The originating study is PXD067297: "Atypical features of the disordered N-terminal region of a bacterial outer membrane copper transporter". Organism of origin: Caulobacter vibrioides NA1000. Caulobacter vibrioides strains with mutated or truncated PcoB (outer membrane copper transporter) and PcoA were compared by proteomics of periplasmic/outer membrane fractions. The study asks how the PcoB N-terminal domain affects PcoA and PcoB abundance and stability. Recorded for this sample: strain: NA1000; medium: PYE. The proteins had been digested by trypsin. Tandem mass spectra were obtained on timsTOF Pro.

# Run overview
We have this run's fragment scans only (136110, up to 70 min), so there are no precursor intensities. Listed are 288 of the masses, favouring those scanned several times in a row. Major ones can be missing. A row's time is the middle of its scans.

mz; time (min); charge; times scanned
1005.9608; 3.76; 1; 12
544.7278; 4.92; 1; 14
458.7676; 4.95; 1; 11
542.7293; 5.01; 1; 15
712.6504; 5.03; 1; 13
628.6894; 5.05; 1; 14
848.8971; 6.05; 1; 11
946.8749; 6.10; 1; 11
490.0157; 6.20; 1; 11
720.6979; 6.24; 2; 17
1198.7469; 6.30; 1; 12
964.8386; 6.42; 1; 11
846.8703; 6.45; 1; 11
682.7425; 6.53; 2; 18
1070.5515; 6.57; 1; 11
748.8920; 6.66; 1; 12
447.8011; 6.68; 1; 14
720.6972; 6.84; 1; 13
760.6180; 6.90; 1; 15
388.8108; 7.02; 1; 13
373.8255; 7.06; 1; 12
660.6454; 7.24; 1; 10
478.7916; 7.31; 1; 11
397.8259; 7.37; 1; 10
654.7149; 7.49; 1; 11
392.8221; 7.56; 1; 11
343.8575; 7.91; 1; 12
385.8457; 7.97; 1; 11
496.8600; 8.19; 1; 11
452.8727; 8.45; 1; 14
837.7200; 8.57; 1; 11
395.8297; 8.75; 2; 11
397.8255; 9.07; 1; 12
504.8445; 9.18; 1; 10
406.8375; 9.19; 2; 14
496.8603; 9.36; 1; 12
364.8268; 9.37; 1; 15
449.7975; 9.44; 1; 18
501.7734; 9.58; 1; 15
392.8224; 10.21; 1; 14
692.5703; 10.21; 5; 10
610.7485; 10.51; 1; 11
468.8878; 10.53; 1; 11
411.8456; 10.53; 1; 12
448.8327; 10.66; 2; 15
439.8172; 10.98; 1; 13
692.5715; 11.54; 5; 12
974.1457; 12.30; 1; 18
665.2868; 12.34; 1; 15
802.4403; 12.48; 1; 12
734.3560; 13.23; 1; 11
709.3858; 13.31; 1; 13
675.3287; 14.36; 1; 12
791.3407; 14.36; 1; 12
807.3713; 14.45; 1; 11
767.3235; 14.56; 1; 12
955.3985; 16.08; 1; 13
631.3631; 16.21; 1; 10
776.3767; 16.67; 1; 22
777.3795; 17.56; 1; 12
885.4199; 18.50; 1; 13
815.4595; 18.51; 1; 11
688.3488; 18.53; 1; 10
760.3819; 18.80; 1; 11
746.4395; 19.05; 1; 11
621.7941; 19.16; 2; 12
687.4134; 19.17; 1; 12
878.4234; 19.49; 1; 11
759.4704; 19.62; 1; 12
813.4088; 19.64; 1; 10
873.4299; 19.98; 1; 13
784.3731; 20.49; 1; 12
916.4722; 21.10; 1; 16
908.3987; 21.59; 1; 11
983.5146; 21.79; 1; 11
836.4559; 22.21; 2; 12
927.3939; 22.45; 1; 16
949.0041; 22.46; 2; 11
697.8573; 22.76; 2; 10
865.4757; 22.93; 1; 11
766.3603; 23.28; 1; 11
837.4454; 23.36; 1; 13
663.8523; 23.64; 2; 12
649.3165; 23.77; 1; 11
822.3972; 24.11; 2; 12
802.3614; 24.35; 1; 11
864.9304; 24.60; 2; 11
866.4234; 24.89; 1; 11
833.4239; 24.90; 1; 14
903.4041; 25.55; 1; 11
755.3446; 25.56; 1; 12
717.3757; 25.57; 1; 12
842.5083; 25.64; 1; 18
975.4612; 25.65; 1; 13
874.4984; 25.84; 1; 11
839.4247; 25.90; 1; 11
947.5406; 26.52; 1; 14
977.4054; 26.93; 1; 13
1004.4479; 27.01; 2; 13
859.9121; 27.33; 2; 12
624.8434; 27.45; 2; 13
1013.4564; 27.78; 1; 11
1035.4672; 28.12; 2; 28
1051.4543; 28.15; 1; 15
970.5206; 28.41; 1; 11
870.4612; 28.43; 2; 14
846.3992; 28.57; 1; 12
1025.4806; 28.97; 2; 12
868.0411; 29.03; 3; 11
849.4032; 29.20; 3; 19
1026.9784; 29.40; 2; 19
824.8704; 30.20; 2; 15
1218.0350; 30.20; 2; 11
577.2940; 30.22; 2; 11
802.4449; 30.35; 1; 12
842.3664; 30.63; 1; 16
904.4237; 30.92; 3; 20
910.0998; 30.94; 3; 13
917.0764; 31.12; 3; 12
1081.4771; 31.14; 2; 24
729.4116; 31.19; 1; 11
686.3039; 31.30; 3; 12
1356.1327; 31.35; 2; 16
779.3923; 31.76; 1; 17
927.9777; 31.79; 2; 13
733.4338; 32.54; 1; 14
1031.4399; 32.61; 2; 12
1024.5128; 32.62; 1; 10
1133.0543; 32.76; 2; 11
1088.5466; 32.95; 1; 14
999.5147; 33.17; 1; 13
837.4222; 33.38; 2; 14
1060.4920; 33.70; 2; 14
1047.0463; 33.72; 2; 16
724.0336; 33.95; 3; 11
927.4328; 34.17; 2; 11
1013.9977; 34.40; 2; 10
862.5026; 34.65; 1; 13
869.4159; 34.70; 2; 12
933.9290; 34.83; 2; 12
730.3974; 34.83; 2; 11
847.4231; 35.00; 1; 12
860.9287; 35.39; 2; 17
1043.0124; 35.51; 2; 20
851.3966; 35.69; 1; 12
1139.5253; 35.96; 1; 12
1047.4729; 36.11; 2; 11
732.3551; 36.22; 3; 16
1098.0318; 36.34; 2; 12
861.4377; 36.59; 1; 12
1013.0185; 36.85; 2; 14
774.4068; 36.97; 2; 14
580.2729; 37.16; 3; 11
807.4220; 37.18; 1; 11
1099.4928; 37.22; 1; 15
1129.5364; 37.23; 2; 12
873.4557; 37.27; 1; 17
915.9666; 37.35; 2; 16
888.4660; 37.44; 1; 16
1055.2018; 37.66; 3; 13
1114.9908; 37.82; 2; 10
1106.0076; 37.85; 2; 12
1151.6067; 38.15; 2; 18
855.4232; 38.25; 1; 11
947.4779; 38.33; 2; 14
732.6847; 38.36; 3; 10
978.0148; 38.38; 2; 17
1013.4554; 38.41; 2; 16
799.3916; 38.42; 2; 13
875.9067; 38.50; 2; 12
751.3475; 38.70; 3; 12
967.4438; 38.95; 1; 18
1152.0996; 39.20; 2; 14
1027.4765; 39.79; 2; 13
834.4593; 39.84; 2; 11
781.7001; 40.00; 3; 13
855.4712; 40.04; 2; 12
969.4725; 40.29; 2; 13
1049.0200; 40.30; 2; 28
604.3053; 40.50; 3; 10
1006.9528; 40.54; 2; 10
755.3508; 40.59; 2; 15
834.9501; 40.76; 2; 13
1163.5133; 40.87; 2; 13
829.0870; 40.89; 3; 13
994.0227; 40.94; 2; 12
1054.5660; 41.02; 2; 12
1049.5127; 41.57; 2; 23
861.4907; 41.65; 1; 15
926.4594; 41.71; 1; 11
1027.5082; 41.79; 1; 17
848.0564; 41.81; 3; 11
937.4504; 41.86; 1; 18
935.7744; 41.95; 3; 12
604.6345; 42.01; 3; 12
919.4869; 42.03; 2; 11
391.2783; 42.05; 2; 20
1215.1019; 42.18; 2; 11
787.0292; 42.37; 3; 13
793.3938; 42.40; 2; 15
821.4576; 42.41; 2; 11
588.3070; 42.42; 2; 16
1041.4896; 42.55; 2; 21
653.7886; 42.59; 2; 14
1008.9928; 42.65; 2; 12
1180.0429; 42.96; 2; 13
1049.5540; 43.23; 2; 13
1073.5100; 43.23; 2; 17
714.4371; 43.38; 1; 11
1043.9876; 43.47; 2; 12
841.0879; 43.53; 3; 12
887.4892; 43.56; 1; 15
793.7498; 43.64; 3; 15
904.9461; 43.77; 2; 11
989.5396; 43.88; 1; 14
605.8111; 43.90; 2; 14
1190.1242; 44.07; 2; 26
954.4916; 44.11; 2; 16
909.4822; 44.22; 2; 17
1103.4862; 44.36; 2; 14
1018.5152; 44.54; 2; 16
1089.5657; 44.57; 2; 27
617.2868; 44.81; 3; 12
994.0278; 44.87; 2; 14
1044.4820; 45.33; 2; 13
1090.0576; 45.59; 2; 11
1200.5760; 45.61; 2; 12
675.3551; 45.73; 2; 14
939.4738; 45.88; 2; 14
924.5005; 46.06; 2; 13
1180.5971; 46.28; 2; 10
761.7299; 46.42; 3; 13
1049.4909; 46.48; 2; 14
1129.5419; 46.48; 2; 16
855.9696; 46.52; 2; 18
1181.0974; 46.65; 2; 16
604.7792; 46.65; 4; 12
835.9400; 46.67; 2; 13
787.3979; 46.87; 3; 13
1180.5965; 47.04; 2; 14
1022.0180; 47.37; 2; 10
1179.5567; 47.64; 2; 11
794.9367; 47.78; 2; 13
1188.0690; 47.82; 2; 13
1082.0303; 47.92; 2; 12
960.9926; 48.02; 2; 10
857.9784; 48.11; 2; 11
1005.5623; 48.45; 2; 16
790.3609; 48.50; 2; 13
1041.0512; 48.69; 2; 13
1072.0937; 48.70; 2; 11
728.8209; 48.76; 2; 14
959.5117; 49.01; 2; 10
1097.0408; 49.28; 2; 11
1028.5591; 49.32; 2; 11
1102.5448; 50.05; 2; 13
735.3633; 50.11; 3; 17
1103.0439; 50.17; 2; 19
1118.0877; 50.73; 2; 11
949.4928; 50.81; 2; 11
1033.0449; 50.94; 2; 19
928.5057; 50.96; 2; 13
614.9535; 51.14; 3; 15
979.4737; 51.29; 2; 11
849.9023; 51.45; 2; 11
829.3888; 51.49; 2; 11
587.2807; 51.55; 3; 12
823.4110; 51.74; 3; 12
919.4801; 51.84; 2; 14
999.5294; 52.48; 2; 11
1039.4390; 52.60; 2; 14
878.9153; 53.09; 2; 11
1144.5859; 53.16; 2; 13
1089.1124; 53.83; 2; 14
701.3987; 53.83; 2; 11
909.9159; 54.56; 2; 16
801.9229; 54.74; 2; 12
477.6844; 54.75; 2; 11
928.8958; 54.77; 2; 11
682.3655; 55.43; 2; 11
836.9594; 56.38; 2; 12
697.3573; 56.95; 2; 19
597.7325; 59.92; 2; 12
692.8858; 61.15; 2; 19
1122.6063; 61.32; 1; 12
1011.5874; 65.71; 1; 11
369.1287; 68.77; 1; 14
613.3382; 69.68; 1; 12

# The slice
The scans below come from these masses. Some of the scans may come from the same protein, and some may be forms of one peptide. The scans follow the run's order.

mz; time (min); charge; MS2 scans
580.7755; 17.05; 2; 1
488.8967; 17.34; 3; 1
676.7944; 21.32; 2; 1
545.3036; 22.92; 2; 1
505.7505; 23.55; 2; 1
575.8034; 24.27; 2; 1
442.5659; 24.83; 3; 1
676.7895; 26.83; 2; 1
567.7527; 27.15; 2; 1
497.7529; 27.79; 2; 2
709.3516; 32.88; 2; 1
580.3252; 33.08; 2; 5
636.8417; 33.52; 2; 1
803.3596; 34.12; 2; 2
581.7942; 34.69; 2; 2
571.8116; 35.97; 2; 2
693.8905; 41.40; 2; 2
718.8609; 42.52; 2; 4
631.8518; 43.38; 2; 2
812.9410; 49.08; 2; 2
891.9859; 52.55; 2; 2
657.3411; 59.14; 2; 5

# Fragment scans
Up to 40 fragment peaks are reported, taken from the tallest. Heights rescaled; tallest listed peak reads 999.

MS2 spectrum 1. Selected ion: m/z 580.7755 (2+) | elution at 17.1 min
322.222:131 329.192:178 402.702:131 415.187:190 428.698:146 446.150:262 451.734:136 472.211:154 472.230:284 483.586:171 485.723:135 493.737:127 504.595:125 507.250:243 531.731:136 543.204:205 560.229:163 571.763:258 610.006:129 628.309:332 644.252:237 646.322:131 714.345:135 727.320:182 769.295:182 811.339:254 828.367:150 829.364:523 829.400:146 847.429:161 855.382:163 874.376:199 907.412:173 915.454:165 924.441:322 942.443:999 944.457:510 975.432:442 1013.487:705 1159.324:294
Rank 1: GKTPDQSDLAE (near certain)
From: Nucleoside triphosphate pyrophosphohydrolase (CCNA_01821, A0A0H3C8A3)
Assigned peaks: y8 at 874.376, y9 at 975.432, b7 at 714.345, b8 at 829.364, b8^2 at 415.187, b9 at 942.443, b10 at 1013.487, b10^2 at 507.250, b9-18 at 924.441, p-18^2 at 571.763, int DQSD at 446.150, int PDQSD at 543.204

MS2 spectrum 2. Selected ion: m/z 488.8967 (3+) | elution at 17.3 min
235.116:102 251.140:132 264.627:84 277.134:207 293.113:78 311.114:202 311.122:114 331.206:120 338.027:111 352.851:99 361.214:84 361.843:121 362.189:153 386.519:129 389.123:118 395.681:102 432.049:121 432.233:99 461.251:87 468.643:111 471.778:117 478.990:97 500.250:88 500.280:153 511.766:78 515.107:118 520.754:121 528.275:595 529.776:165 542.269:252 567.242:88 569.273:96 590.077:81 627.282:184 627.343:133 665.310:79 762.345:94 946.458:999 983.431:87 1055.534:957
Rank 1: RHPHVFGDHAYE (very likely)
From: Nucleoside triphosphate pyrophosphohydrolase (CCNA_01821, A0A0H3C8A3)
Assigned peaks: y2 at 311.122, b4 at 528.275, b5 at 627.343, b8 at 946.458, y2-18 at 293.113, b10-17^2 at 569.273, a4 at 500.280

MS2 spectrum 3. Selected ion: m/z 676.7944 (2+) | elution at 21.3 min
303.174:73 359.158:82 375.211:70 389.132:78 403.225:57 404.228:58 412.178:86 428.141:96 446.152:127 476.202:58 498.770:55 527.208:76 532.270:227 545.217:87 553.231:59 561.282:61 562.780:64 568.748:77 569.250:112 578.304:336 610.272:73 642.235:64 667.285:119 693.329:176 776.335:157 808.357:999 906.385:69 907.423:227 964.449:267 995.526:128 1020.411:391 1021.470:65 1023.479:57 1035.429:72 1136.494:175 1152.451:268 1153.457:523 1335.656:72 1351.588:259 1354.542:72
Rank 1: DTDGGVDDGFAQR (very likely)
From: Xre-family transcriptional regulator (CCNA_02415, A0A0H3C9Q5)
Assigned peaks: y2 at 303.174, y5 at 578.304, y6 at 693.329, y7 at 808.357, y8 at 907.423, y9 at 964.449, y10 at 1021.470, y11 at 1136.494, y11^2 at 568.748, b4 at 389.132, b5 at 446.152, b6 at 545.217, y5-17 at 561.282, y12-18^2 at 610.272, b5-18 at 428.141, b6-18 at 527.208, b7-18 at 642.235

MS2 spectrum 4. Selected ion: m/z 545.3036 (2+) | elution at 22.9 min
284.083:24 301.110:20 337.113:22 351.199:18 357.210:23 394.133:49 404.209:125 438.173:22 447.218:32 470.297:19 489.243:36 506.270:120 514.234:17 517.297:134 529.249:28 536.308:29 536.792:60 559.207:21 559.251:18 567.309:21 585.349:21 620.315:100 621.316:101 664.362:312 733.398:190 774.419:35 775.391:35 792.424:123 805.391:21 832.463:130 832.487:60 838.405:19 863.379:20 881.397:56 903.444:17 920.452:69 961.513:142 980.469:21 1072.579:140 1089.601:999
Rank 1: KQ(+0.98)VLNPSFR (near certain)
From: Large ribosomal subunit assembly factor BipA (bipA, A0A0H3C6J8)
Assigned peaks: y4 at 506.270, y5 at 620.315, y6 at 733.398, y7 at 832.463, y8 at 961.513, b3 at 357.210, b4 at 470.297, y4-17 at 489.243, b5-17 at 567.309, b6-17 at 664.362, p-18^2 at 536.308, p-17^2 at 536.792, p at 1089.601

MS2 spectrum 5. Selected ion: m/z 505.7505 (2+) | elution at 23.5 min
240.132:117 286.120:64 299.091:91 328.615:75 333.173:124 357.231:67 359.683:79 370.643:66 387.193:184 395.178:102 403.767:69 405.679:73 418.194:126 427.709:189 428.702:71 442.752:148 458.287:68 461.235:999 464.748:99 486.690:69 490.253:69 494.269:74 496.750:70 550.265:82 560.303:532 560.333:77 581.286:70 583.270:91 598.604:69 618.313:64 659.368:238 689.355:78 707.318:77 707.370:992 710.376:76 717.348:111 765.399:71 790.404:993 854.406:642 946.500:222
Rank 1: GVM(+15.99)FVGAGEK (near certain)
From: Large ribosomal subunit assembly factor BipA (bipA, A0A0H3C6J8)
Assigned peaks: y3 at 333.173, y5 at 461.235, y6 at 560.303, y7 at 707.370, y8 at 854.406, y8^2 at 427.709, b5 at 550.265, y7-18 at 689.355, y8-64 at 790.404, b3-64 at 240.132, b3-18 at 286.120, p-18^2 at 496.750

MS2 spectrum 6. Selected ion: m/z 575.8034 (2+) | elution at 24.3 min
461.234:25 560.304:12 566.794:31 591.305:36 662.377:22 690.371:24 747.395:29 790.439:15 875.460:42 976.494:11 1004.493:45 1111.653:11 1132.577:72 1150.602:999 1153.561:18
Against scan 5, the neutral mass is about 140.11 Da heavier. Shared peaks include that scan's y5 and y6. Shifted by that mass: scan 5's b5 to 690.371 (b6 here).
Rank 1: RGVMFVGAGEK (near certain)
From: Large ribosomal subunit assembly factor BipA (bipA, A0A0H3C6J8)
Assigned peaks: y5 at 461.234, y6 at 560.304, b5 at 591.305, b6 at 690.371, b7 at 747.395, b9 at 875.460, b10 at 1004.493, y10-18 at 976.494, a6 at 662.377, p-18^2 at 566.794, p at 1150.602

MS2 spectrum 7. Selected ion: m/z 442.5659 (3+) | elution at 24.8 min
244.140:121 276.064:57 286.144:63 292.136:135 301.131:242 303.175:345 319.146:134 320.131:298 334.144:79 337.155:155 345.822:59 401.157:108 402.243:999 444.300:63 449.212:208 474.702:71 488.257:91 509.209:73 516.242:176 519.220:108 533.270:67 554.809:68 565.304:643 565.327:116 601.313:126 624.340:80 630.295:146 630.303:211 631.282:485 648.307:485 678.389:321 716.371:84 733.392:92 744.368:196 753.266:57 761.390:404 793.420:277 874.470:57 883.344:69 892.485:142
Rank 1: QAHPVDLYVGAR (near certain)
From: Xre-family transcriptional regulator (CCNA_02415, A0A0H3C9Q5)
Assigned peaks: y3 at 303.175, y4 at 402.243, y5 at 565.304, y6 at 678.389, y7 at 793.420, y8 at 892.485, b6 at 648.307, b7 at 761.390, y8-18 at 874.470, b3-18 at 319.146, b3-17 at 320.131, b6-18 at 630.295, b6-17 at 631.282, b7-17 at 744.368, a7 at 733.392, int HPVD at 449.212

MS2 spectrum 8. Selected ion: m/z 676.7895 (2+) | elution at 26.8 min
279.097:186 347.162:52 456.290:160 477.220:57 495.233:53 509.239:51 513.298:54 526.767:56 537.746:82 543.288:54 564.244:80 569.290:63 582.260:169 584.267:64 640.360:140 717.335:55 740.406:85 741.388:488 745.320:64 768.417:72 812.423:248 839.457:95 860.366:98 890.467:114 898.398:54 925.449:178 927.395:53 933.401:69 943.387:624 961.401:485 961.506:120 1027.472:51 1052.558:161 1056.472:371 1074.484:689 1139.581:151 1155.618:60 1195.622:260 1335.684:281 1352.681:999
Rank 1: HGQTASYDTLME (near certain)
From: 3-hydroxybutyryl-CoA dehydratase (CCNA_02658, A0A0H3CCN9)
Assigned peaks: y2 at 279.097, b5 at 495.233, b6 at 582.260, b7 at 745.320, b8 at 860.366, b9 at 961.401, b10 at 1074.484, b10^2 at 537.746, b5-18 at 477.220, b6-18 at 564.244, b9-18 at 943.387, b10-18 at 1056.472, a7 at 717.335, a9 at 933.401

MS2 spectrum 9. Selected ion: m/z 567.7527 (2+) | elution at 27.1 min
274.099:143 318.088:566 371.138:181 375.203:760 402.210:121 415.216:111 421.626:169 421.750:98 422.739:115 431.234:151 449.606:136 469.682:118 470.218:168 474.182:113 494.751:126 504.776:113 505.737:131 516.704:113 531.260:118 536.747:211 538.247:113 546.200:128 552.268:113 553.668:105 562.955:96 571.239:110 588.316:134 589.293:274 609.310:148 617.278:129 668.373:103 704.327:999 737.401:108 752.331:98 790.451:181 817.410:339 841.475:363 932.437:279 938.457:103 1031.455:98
Rank 1: SDDLDVN(+0.98)PMK (near certain)
From: Large ribosomal subunit assembly factor BipA (bipA, A0A0H3C6J8)
Assigned peaks: y3 at 375.203, y5 at 589.293, y6 at 704.327, y7 at 817.410, y8 at 932.437, b3 at 318.088, b5 at 546.200

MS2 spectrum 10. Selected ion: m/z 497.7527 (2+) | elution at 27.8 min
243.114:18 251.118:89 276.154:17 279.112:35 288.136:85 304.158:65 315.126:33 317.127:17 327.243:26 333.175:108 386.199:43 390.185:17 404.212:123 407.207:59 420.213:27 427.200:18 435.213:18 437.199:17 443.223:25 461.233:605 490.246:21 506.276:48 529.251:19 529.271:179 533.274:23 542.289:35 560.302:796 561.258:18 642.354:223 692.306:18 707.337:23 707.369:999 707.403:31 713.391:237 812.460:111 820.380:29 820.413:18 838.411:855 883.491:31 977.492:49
Against scan 5, the neutral mass is about 16.00 Da lighter. The peaks in common include that scan's y3, y5, y6 and y7. Shifted by that mass: scan 5's y8 to 838.411.
Rank 1: GVMFVGAGEK (near certain)
From: Large ribosomal subunit assembly factor BipA (bipA, A0A0H3C6J8)
Assigned peaks: y2 at 276.154, y3 at 333.175, y4 at 404.212, y5 at 461.233, y6 at 560.302, y7 at 707.369, y8 at 838.411, b3 at 288.136, y4-18 at 386.199, y5-18 at 443.223, y6-18 at 542.289, int MF-28 at 251.118, int MF at 279.112, int GAGE at 315.126

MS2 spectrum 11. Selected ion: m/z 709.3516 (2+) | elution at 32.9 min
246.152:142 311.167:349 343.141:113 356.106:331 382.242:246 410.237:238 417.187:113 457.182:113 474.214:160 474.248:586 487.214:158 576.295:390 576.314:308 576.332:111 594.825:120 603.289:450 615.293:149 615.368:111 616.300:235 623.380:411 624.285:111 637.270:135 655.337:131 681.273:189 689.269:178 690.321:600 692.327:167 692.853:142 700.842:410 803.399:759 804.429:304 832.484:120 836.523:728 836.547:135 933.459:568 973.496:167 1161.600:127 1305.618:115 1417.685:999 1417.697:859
Rank 1: IGC(+57.02)GGGLLSEPMAR (near certain)
From: Ubiquinone biosynthesis O-methyltransferase (ubiG, B8H209)
Assigned peaks: y2 at 246.152, y4 at 474.248, y5 at 603.289, y6 at 690.321, y7 at 803.399, y9 at 973.496, y12^2 at 624.285, b7 at 615.293, p-17^2 at 700.842, p at 1417.685

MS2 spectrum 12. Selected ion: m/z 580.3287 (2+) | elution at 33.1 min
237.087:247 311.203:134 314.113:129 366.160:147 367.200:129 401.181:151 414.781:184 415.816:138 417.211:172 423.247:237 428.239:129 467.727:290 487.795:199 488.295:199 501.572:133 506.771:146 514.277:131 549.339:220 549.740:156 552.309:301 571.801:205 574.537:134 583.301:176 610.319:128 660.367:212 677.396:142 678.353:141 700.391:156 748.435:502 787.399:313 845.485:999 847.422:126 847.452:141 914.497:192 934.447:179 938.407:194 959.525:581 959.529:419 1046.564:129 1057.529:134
Rank 1: LSNPAQAALFK (near certain)
From: UrcA family protein (CCNA_03906, A0A0H3IFN4)
Assigned peaks: y5 at 549.339, y6 at 677.396, y7 at 748.435, y8 at 845.485, y8^2 at 423.247, y9 at 959.529, y10 at 1046.564, y6-17 at 660.367, int PAQAAL at 552.309

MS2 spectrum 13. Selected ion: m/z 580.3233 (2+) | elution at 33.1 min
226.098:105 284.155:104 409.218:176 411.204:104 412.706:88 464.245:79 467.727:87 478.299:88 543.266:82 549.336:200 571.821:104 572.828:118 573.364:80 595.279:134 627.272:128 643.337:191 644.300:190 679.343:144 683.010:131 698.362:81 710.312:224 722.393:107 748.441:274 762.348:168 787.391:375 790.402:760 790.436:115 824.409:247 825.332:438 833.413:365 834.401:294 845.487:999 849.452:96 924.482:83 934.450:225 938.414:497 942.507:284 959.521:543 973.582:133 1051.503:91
Same precursor as scan 12 and at about the same time. Recurring here: that scan's y5, y7, y8 and y9.
Rank 1: LSNPAQAALFK (near certain)
From: UrcA family protein (CCNA_03906, A0A0H3IFN4)
Assigned peaks: y4 at 478.299, y5 at 549.336, y7 at 748.441, y8 at 845.487, y9 at 959.521, y9-17 at 942.507, b9-17 at 849.452, p-17^2 at 571.821

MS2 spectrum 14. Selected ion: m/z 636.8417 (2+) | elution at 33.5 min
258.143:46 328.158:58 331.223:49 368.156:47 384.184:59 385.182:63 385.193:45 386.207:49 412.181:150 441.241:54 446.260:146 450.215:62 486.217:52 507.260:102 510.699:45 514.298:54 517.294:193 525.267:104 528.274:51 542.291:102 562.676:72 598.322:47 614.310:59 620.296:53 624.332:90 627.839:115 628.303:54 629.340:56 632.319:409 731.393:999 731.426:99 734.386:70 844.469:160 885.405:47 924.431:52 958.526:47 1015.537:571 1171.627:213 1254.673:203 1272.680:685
Rank 1: TGVGNLVDADLAK (near certain)
From: Flagellin FljJ (fljJ, P02969)
Assigned peaks: y4 at 446.260, y5 at 517.294, y6 at 632.319, y7 at 731.393, y8 at 844.469, y9 at 958.526, y10 at 1015.537, y12 at 1171.627, b3 at 258.143, b6 at 542.291, y6-18 at 614.310, b5-17 at 412.181, b6-17 at 525.267, b7-17 at 624.332, b10-18 at 924.431, a6 at 514.298, p-18^2 at 627.839, p at 1272.680, int GVGN at 328.158

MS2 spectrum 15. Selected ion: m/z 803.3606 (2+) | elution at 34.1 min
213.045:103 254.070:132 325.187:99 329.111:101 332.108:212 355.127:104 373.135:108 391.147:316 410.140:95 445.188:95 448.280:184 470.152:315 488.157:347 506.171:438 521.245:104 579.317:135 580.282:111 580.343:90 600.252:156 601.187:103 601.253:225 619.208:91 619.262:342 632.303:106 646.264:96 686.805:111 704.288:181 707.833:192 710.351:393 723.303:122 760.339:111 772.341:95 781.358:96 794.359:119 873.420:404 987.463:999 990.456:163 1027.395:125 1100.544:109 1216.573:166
Rank 1: SSDTDINYMMTVTK (near certain)
From: Ubiquinone biosynthesis O-methyltransferase (ubiG, B8H209)
Assigned peaks: y4 at 448.280, y5 at 579.317, y6 at 710.351, y7 at 873.420, y8 at 987.463, y9 at 1100.544, b4 at 391.147, b5 at 506.171, b6 at 619.262, b9 at 1027.395, b4-18 at 373.135, b5-18 at 488.157, b6-18 at 601.253, p-18^2 at 794.359, int DTD at 332.108

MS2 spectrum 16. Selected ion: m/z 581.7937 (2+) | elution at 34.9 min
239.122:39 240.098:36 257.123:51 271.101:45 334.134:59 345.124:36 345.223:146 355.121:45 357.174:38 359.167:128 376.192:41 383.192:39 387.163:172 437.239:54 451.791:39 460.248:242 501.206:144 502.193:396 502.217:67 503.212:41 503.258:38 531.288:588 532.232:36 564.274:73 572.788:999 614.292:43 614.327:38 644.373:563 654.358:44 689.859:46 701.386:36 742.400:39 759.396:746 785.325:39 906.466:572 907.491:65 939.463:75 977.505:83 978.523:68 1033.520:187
Rank 1: QGAFDIADVAR (near certain)
From: Nucleoside triphosphate pyrophosphohydrolase (CCNA_01821, A0A0H3C8A3)
Assigned peaks: y3 at 345.223, y4 at 460.248, y5 at 531.288, y6 at 644.373, y7 at 759.396, y8 at 906.466, y9 at 977.505, b3 at 257.123, b3-17 at 240.098, b4-17 at 387.163, b5-18 at 501.206, b5-17 at 502.193, b6-18 at 614.292, p-18^2 at 572.788, int ADVA at 357.174

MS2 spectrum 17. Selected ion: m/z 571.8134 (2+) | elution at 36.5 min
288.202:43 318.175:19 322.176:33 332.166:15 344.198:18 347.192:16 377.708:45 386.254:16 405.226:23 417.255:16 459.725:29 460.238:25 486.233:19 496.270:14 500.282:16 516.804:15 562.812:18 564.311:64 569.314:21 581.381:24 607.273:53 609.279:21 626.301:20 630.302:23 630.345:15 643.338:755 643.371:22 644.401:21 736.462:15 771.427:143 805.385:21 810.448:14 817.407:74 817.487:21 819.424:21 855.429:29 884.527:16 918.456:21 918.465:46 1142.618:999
Rank 1: (-17.03)-QFLKPEELR (very likely)
From: Ubiquinone biosynthesis O-methyltransferase (ubiG, B8H209)
Assigned peaks: y2 at 288.202, y5 at 643.338, y5^2 at 322.176, y6 at 771.427, y7 at 884.527, b4 at 500.282, b7 at 855.429, y6-17^2 at 377.708, a3 at 344.198, p-18^2 at 562.812, p at 1142.618

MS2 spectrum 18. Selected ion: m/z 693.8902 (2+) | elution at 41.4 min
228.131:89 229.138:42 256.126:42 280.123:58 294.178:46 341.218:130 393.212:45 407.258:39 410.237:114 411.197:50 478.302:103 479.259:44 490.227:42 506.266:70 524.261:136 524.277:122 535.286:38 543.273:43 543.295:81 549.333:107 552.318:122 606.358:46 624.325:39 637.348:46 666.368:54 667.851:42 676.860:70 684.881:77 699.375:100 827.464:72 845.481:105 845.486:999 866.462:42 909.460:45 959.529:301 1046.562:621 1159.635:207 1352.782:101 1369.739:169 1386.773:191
Relative to scan 12, the neutral mass is about 227.12 Da heavier. The peaks in common include scan 12's y5, y8, y9 and y10.
Rank 1: LNLSNPAQAALFK (near certain)
From: UrcA family protein (CCNA_03906, A0A0H3IFN4)
Assigned peaks: y2 at 294.178, y3 at 407.258, y4 at 478.302, y5 at 549.333, y8 at 845.486, y9 at 959.529, y10 at 1046.562, y11 at 1159.635, y12^2 at 637.348, b2 at 228.131, b3 at 341.218, b4-18 at 410.237, b5-18 at 524.277, p-18^2 at 684.881, p at 1386.773, int NPAQ at 411.197

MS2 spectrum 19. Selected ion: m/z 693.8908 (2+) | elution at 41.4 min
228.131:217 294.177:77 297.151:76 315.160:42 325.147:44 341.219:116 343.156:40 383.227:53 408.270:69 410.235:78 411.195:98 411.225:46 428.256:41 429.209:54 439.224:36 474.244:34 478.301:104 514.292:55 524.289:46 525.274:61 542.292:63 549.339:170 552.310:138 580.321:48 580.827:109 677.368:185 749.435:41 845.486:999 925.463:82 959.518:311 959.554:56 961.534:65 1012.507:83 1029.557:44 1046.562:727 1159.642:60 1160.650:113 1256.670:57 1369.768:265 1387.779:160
The same precursor as scan 18 and at about the same time. Shared peaks include that scan's b3, y2, y4, y5, y8, y9, y10 and y11.
Rank 1: LNLSNPAQAALFK (near certain)
From: UrcA family protein (CCNA_03906, A0A0H3IFN4)
Assigned peaks: y2 at 294.177, y4 at 478.301, y5 at 549.339, y8 at 845.486, y9 at 959.518, y10 at 1046.562, y11 at 1159.642, y11^2 at 580.321, b2 at 228.131, b3 at 341.219, b4 at 428.256, b5 at 542.292, y12-17 at 1256.670, b4-18 at 410.235, b4-17 at 411.225, b5-18 at 524.289, b5-17 at 525.274, int NPAQ at 411.195, int NLSN at 429.209, int PAQAAL at 552.310

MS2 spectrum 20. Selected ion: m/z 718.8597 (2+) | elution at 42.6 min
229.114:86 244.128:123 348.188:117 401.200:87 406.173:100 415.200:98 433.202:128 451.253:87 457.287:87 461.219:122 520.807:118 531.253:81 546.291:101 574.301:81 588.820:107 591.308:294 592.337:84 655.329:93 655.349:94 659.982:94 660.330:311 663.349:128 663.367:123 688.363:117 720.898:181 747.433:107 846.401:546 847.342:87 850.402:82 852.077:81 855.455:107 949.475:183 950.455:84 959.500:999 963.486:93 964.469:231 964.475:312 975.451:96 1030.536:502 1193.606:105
Rank 1: TAAYALWNLEER (near certain)
From: Large ribosomal subunit assembly factor BipA (bipA, A0A0H3C6J8)
Assigned peaks: y3 at 433.202, y4 at 546.291, y5 at 660.330, y6 at 846.401, y7 at 959.500, y8 at 1030.536, y9 at 1193.606, b3 at 244.128, b6 at 591.308, y3-18 at 415.200

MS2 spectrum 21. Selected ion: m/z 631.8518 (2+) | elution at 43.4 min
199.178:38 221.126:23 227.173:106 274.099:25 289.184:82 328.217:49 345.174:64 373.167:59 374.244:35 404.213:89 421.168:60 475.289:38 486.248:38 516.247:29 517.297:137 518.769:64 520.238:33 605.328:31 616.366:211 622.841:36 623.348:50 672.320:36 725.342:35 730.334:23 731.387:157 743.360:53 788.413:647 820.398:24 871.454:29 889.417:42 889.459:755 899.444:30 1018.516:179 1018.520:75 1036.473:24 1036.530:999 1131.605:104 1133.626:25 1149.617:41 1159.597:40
Rank 1: LLFTGDVIDAAK (near certain)
From: 3-hydroxybutyryl-CoA dehydratase (CCNA_02658, A0A0H3CCN9)
Assigned peaks: y3 at 289.184, y4 at 404.213, y5 at 517.297, y6 at 616.366, y7 at 731.387, y8 at 788.413, y9 at 889.459, y10 at 1036.530, y10^2 at 518.769, y11 at 1149.617, b2 at 227.173, b3 at 374.244, b4 at 475.289, y9-18 at 871.454, y10-18 at 1018.520, y11-18 at 1131.605, a2 at 199.178, p-18^2 at 622.841, int FTGD at 421.168, p-18^2+i at 623.348

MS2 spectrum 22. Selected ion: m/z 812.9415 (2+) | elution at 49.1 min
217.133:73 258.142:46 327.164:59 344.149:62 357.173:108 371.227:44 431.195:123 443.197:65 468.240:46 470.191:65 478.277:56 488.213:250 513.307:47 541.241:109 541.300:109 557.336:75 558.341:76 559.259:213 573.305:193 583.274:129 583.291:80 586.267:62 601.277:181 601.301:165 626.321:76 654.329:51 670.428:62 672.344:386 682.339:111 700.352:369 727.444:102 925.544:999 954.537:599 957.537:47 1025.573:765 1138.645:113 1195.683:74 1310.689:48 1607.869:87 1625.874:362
Rank 1: TGVLDDVPTGLPALTR (very likely)
From: Nucleoside triphosphate pyrophosphohydrolase (CCNA_01821, A0A0H3C8A3)
Assigned peaks: y5 at 557.336, y6 at 670.428, y7 at 727.444, y9 at 925.544, b3 at 258.142, b4 at 371.227, b6 at 601.277, b7 at 700.352, b5-18 at 468.240, b6-18 at 583.274, b7-18 at 682.339

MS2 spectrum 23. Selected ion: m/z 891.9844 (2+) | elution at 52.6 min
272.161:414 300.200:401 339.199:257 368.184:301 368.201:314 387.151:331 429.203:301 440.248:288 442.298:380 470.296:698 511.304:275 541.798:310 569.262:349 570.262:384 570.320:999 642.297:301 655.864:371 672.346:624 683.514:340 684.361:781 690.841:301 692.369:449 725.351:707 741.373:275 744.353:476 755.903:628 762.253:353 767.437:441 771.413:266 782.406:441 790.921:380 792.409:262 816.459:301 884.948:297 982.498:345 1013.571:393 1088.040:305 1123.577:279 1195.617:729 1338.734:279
Rank 1: VSIAVSDLNLSNPAQAAL (very likely)
From: UrcA family protein (CCNA_03906, A0A0H3IFN4)
Assigned peaks: y6 at 570.320, y7 at 684.361, y8 at 771.413, b5 at 470.296, b7 at 672.346, b8-18 at 767.437, b12-18 at 1195.617, a5 at 442.298, int NLSN at 429.203

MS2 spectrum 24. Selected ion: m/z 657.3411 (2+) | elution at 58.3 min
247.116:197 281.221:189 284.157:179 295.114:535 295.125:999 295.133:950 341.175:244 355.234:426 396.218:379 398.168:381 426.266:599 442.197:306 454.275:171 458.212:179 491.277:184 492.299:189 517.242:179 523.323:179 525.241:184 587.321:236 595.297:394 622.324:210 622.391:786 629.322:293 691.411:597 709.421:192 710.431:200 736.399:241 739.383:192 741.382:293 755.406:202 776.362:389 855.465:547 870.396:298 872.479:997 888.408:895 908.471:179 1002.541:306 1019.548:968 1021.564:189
Rank 1: LLQAPVSYFFE (near certain)
From: Xre-family transcriptional regulator (CCNA_02415, A0A0H3C9Q5)
Assigned peaks: y2 at 295.125, y3 at 442.197, y7 at 888.408, b3 at 355.234, b4 at 426.266, b5 at 523.323, b6 at 622.391, b7 at 709.421, b8 at 872.479, b9 at 1019.548, y7-18 at 870.396, b7-18 at 691.411, b8-17 at 855.465, b9-17 at 1002.541, int PVS at 284.157, int SYF at 398.168

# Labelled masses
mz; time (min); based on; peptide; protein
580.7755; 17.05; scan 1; GKTPDQSDLAE; Nucleoside triphosphate pyrophosphohydrolase (A0A0H3C8A3)
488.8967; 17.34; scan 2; RHPHVFGDHAYE; Nucleoside triphosphate pyrophosphohydrolase (A0A0H3C8A3)
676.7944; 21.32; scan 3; DTDGGVDDGFAQR; Xre-family transcriptional regulator (A0A0H3C9Q5)
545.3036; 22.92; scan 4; KQ(+0.98)VLNPSFR; bipA
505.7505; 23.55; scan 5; GVM(+15.99)FVGAGEK; bipA
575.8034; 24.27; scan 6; RGVMFVGAGEK; bipA
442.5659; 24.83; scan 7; QAHPVDLYVGAR; Xre-family transcriptional regulator (A0A0H3C9Q5)
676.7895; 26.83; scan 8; HGQTASYDTLME; 3-hydroxybutyryl-CoA dehydratase (A0A0H3CCN9)
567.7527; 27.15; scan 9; SDDLDVN(+0.98)PMK; bipA
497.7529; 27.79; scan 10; GVMFVGAGEK; bipA
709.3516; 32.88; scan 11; IGC(+57.02)GGGLLSEPMAR; ubiG
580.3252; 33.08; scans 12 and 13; LSNPAQAALFK; UrcA family protein (A0A0H3IFN4)
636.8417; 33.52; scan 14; TGVGNLVDADLAK; fljJ
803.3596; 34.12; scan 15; SSDTDINYMMTVTK; ubiG
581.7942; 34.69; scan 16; QGAFDIADVAR; Nucleoside triphosphate pyrophosphohydrolase (A0A0H3C8A3)
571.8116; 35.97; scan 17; (-17.03)-QFLKPEELR; ubiG
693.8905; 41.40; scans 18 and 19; LNLSNPAQAALFK; UrcA family protein (A0A0H3IFN4)
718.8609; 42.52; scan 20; TAAYALWNLEER; bipA
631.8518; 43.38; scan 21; LLFTGDVIDAAK; 3-hydroxybutyryl-CoA dehydratase (A0A0H3CCN9)
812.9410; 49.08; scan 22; TGVLDDVPTGLPALTR; Nucleoside triphosphate pyrophosphohydrolase (A0A0H3C8A3)
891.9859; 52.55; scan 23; VSIAVSDLNLSNPAQAAL; UrcA family protein (A0A0H3IFN4)
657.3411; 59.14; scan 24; LLQAPVSYFFE; Xre-family transcriptional regulator (A0A0H3C9Q5)

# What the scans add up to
- Scans 1, 2, 16 and 22: 4 peptides of Nucleoside triphosphate pyrophosphohydrolase (CCNA_01821, A0A0H3C8A3). These scans cover residues 90-100, 109-120, 143-158 and 250-260 of its 275 residues.
- Scans 3, 7 and 24: 3 peptides of Xre-family transcriptional regulator (CCNA_02415, A0A0H3C9Q5). These scans cover residues 9-20, 67-77 and 81-93 of its 135 residues.
- Scans 4, 5, 6, 9, 10 and 20: 5 peptides of Large ribosomal subunit assembly factor BipA (bipA, A0A0H3C6J8). These scans cover residues 502-523, 536-545 and 595-603 of its 610 residues.
- Scans 8 and 21: 2 peptides of 3-hydroxybutyryl-CoA dehydratase (CCNA_02658, A0A0H3CCN9). These scans cover residues 166-177 and 221-232 of its 265 residues.
- Scans 11, 15 and 17: 3 peptides of Ubiquinone biosynthesis O-methyltransferase (ubiG, B8H209). These scans cover residues 75-88, 202-210 and 238-251 of its 252 residues.
- Scans 12, 13, 18, 19 and 23: 3 peptides of UrcA family protein (CCNA_03906, A0A0H3IFN4). These scans cover residues 37-56 of its 117 residues.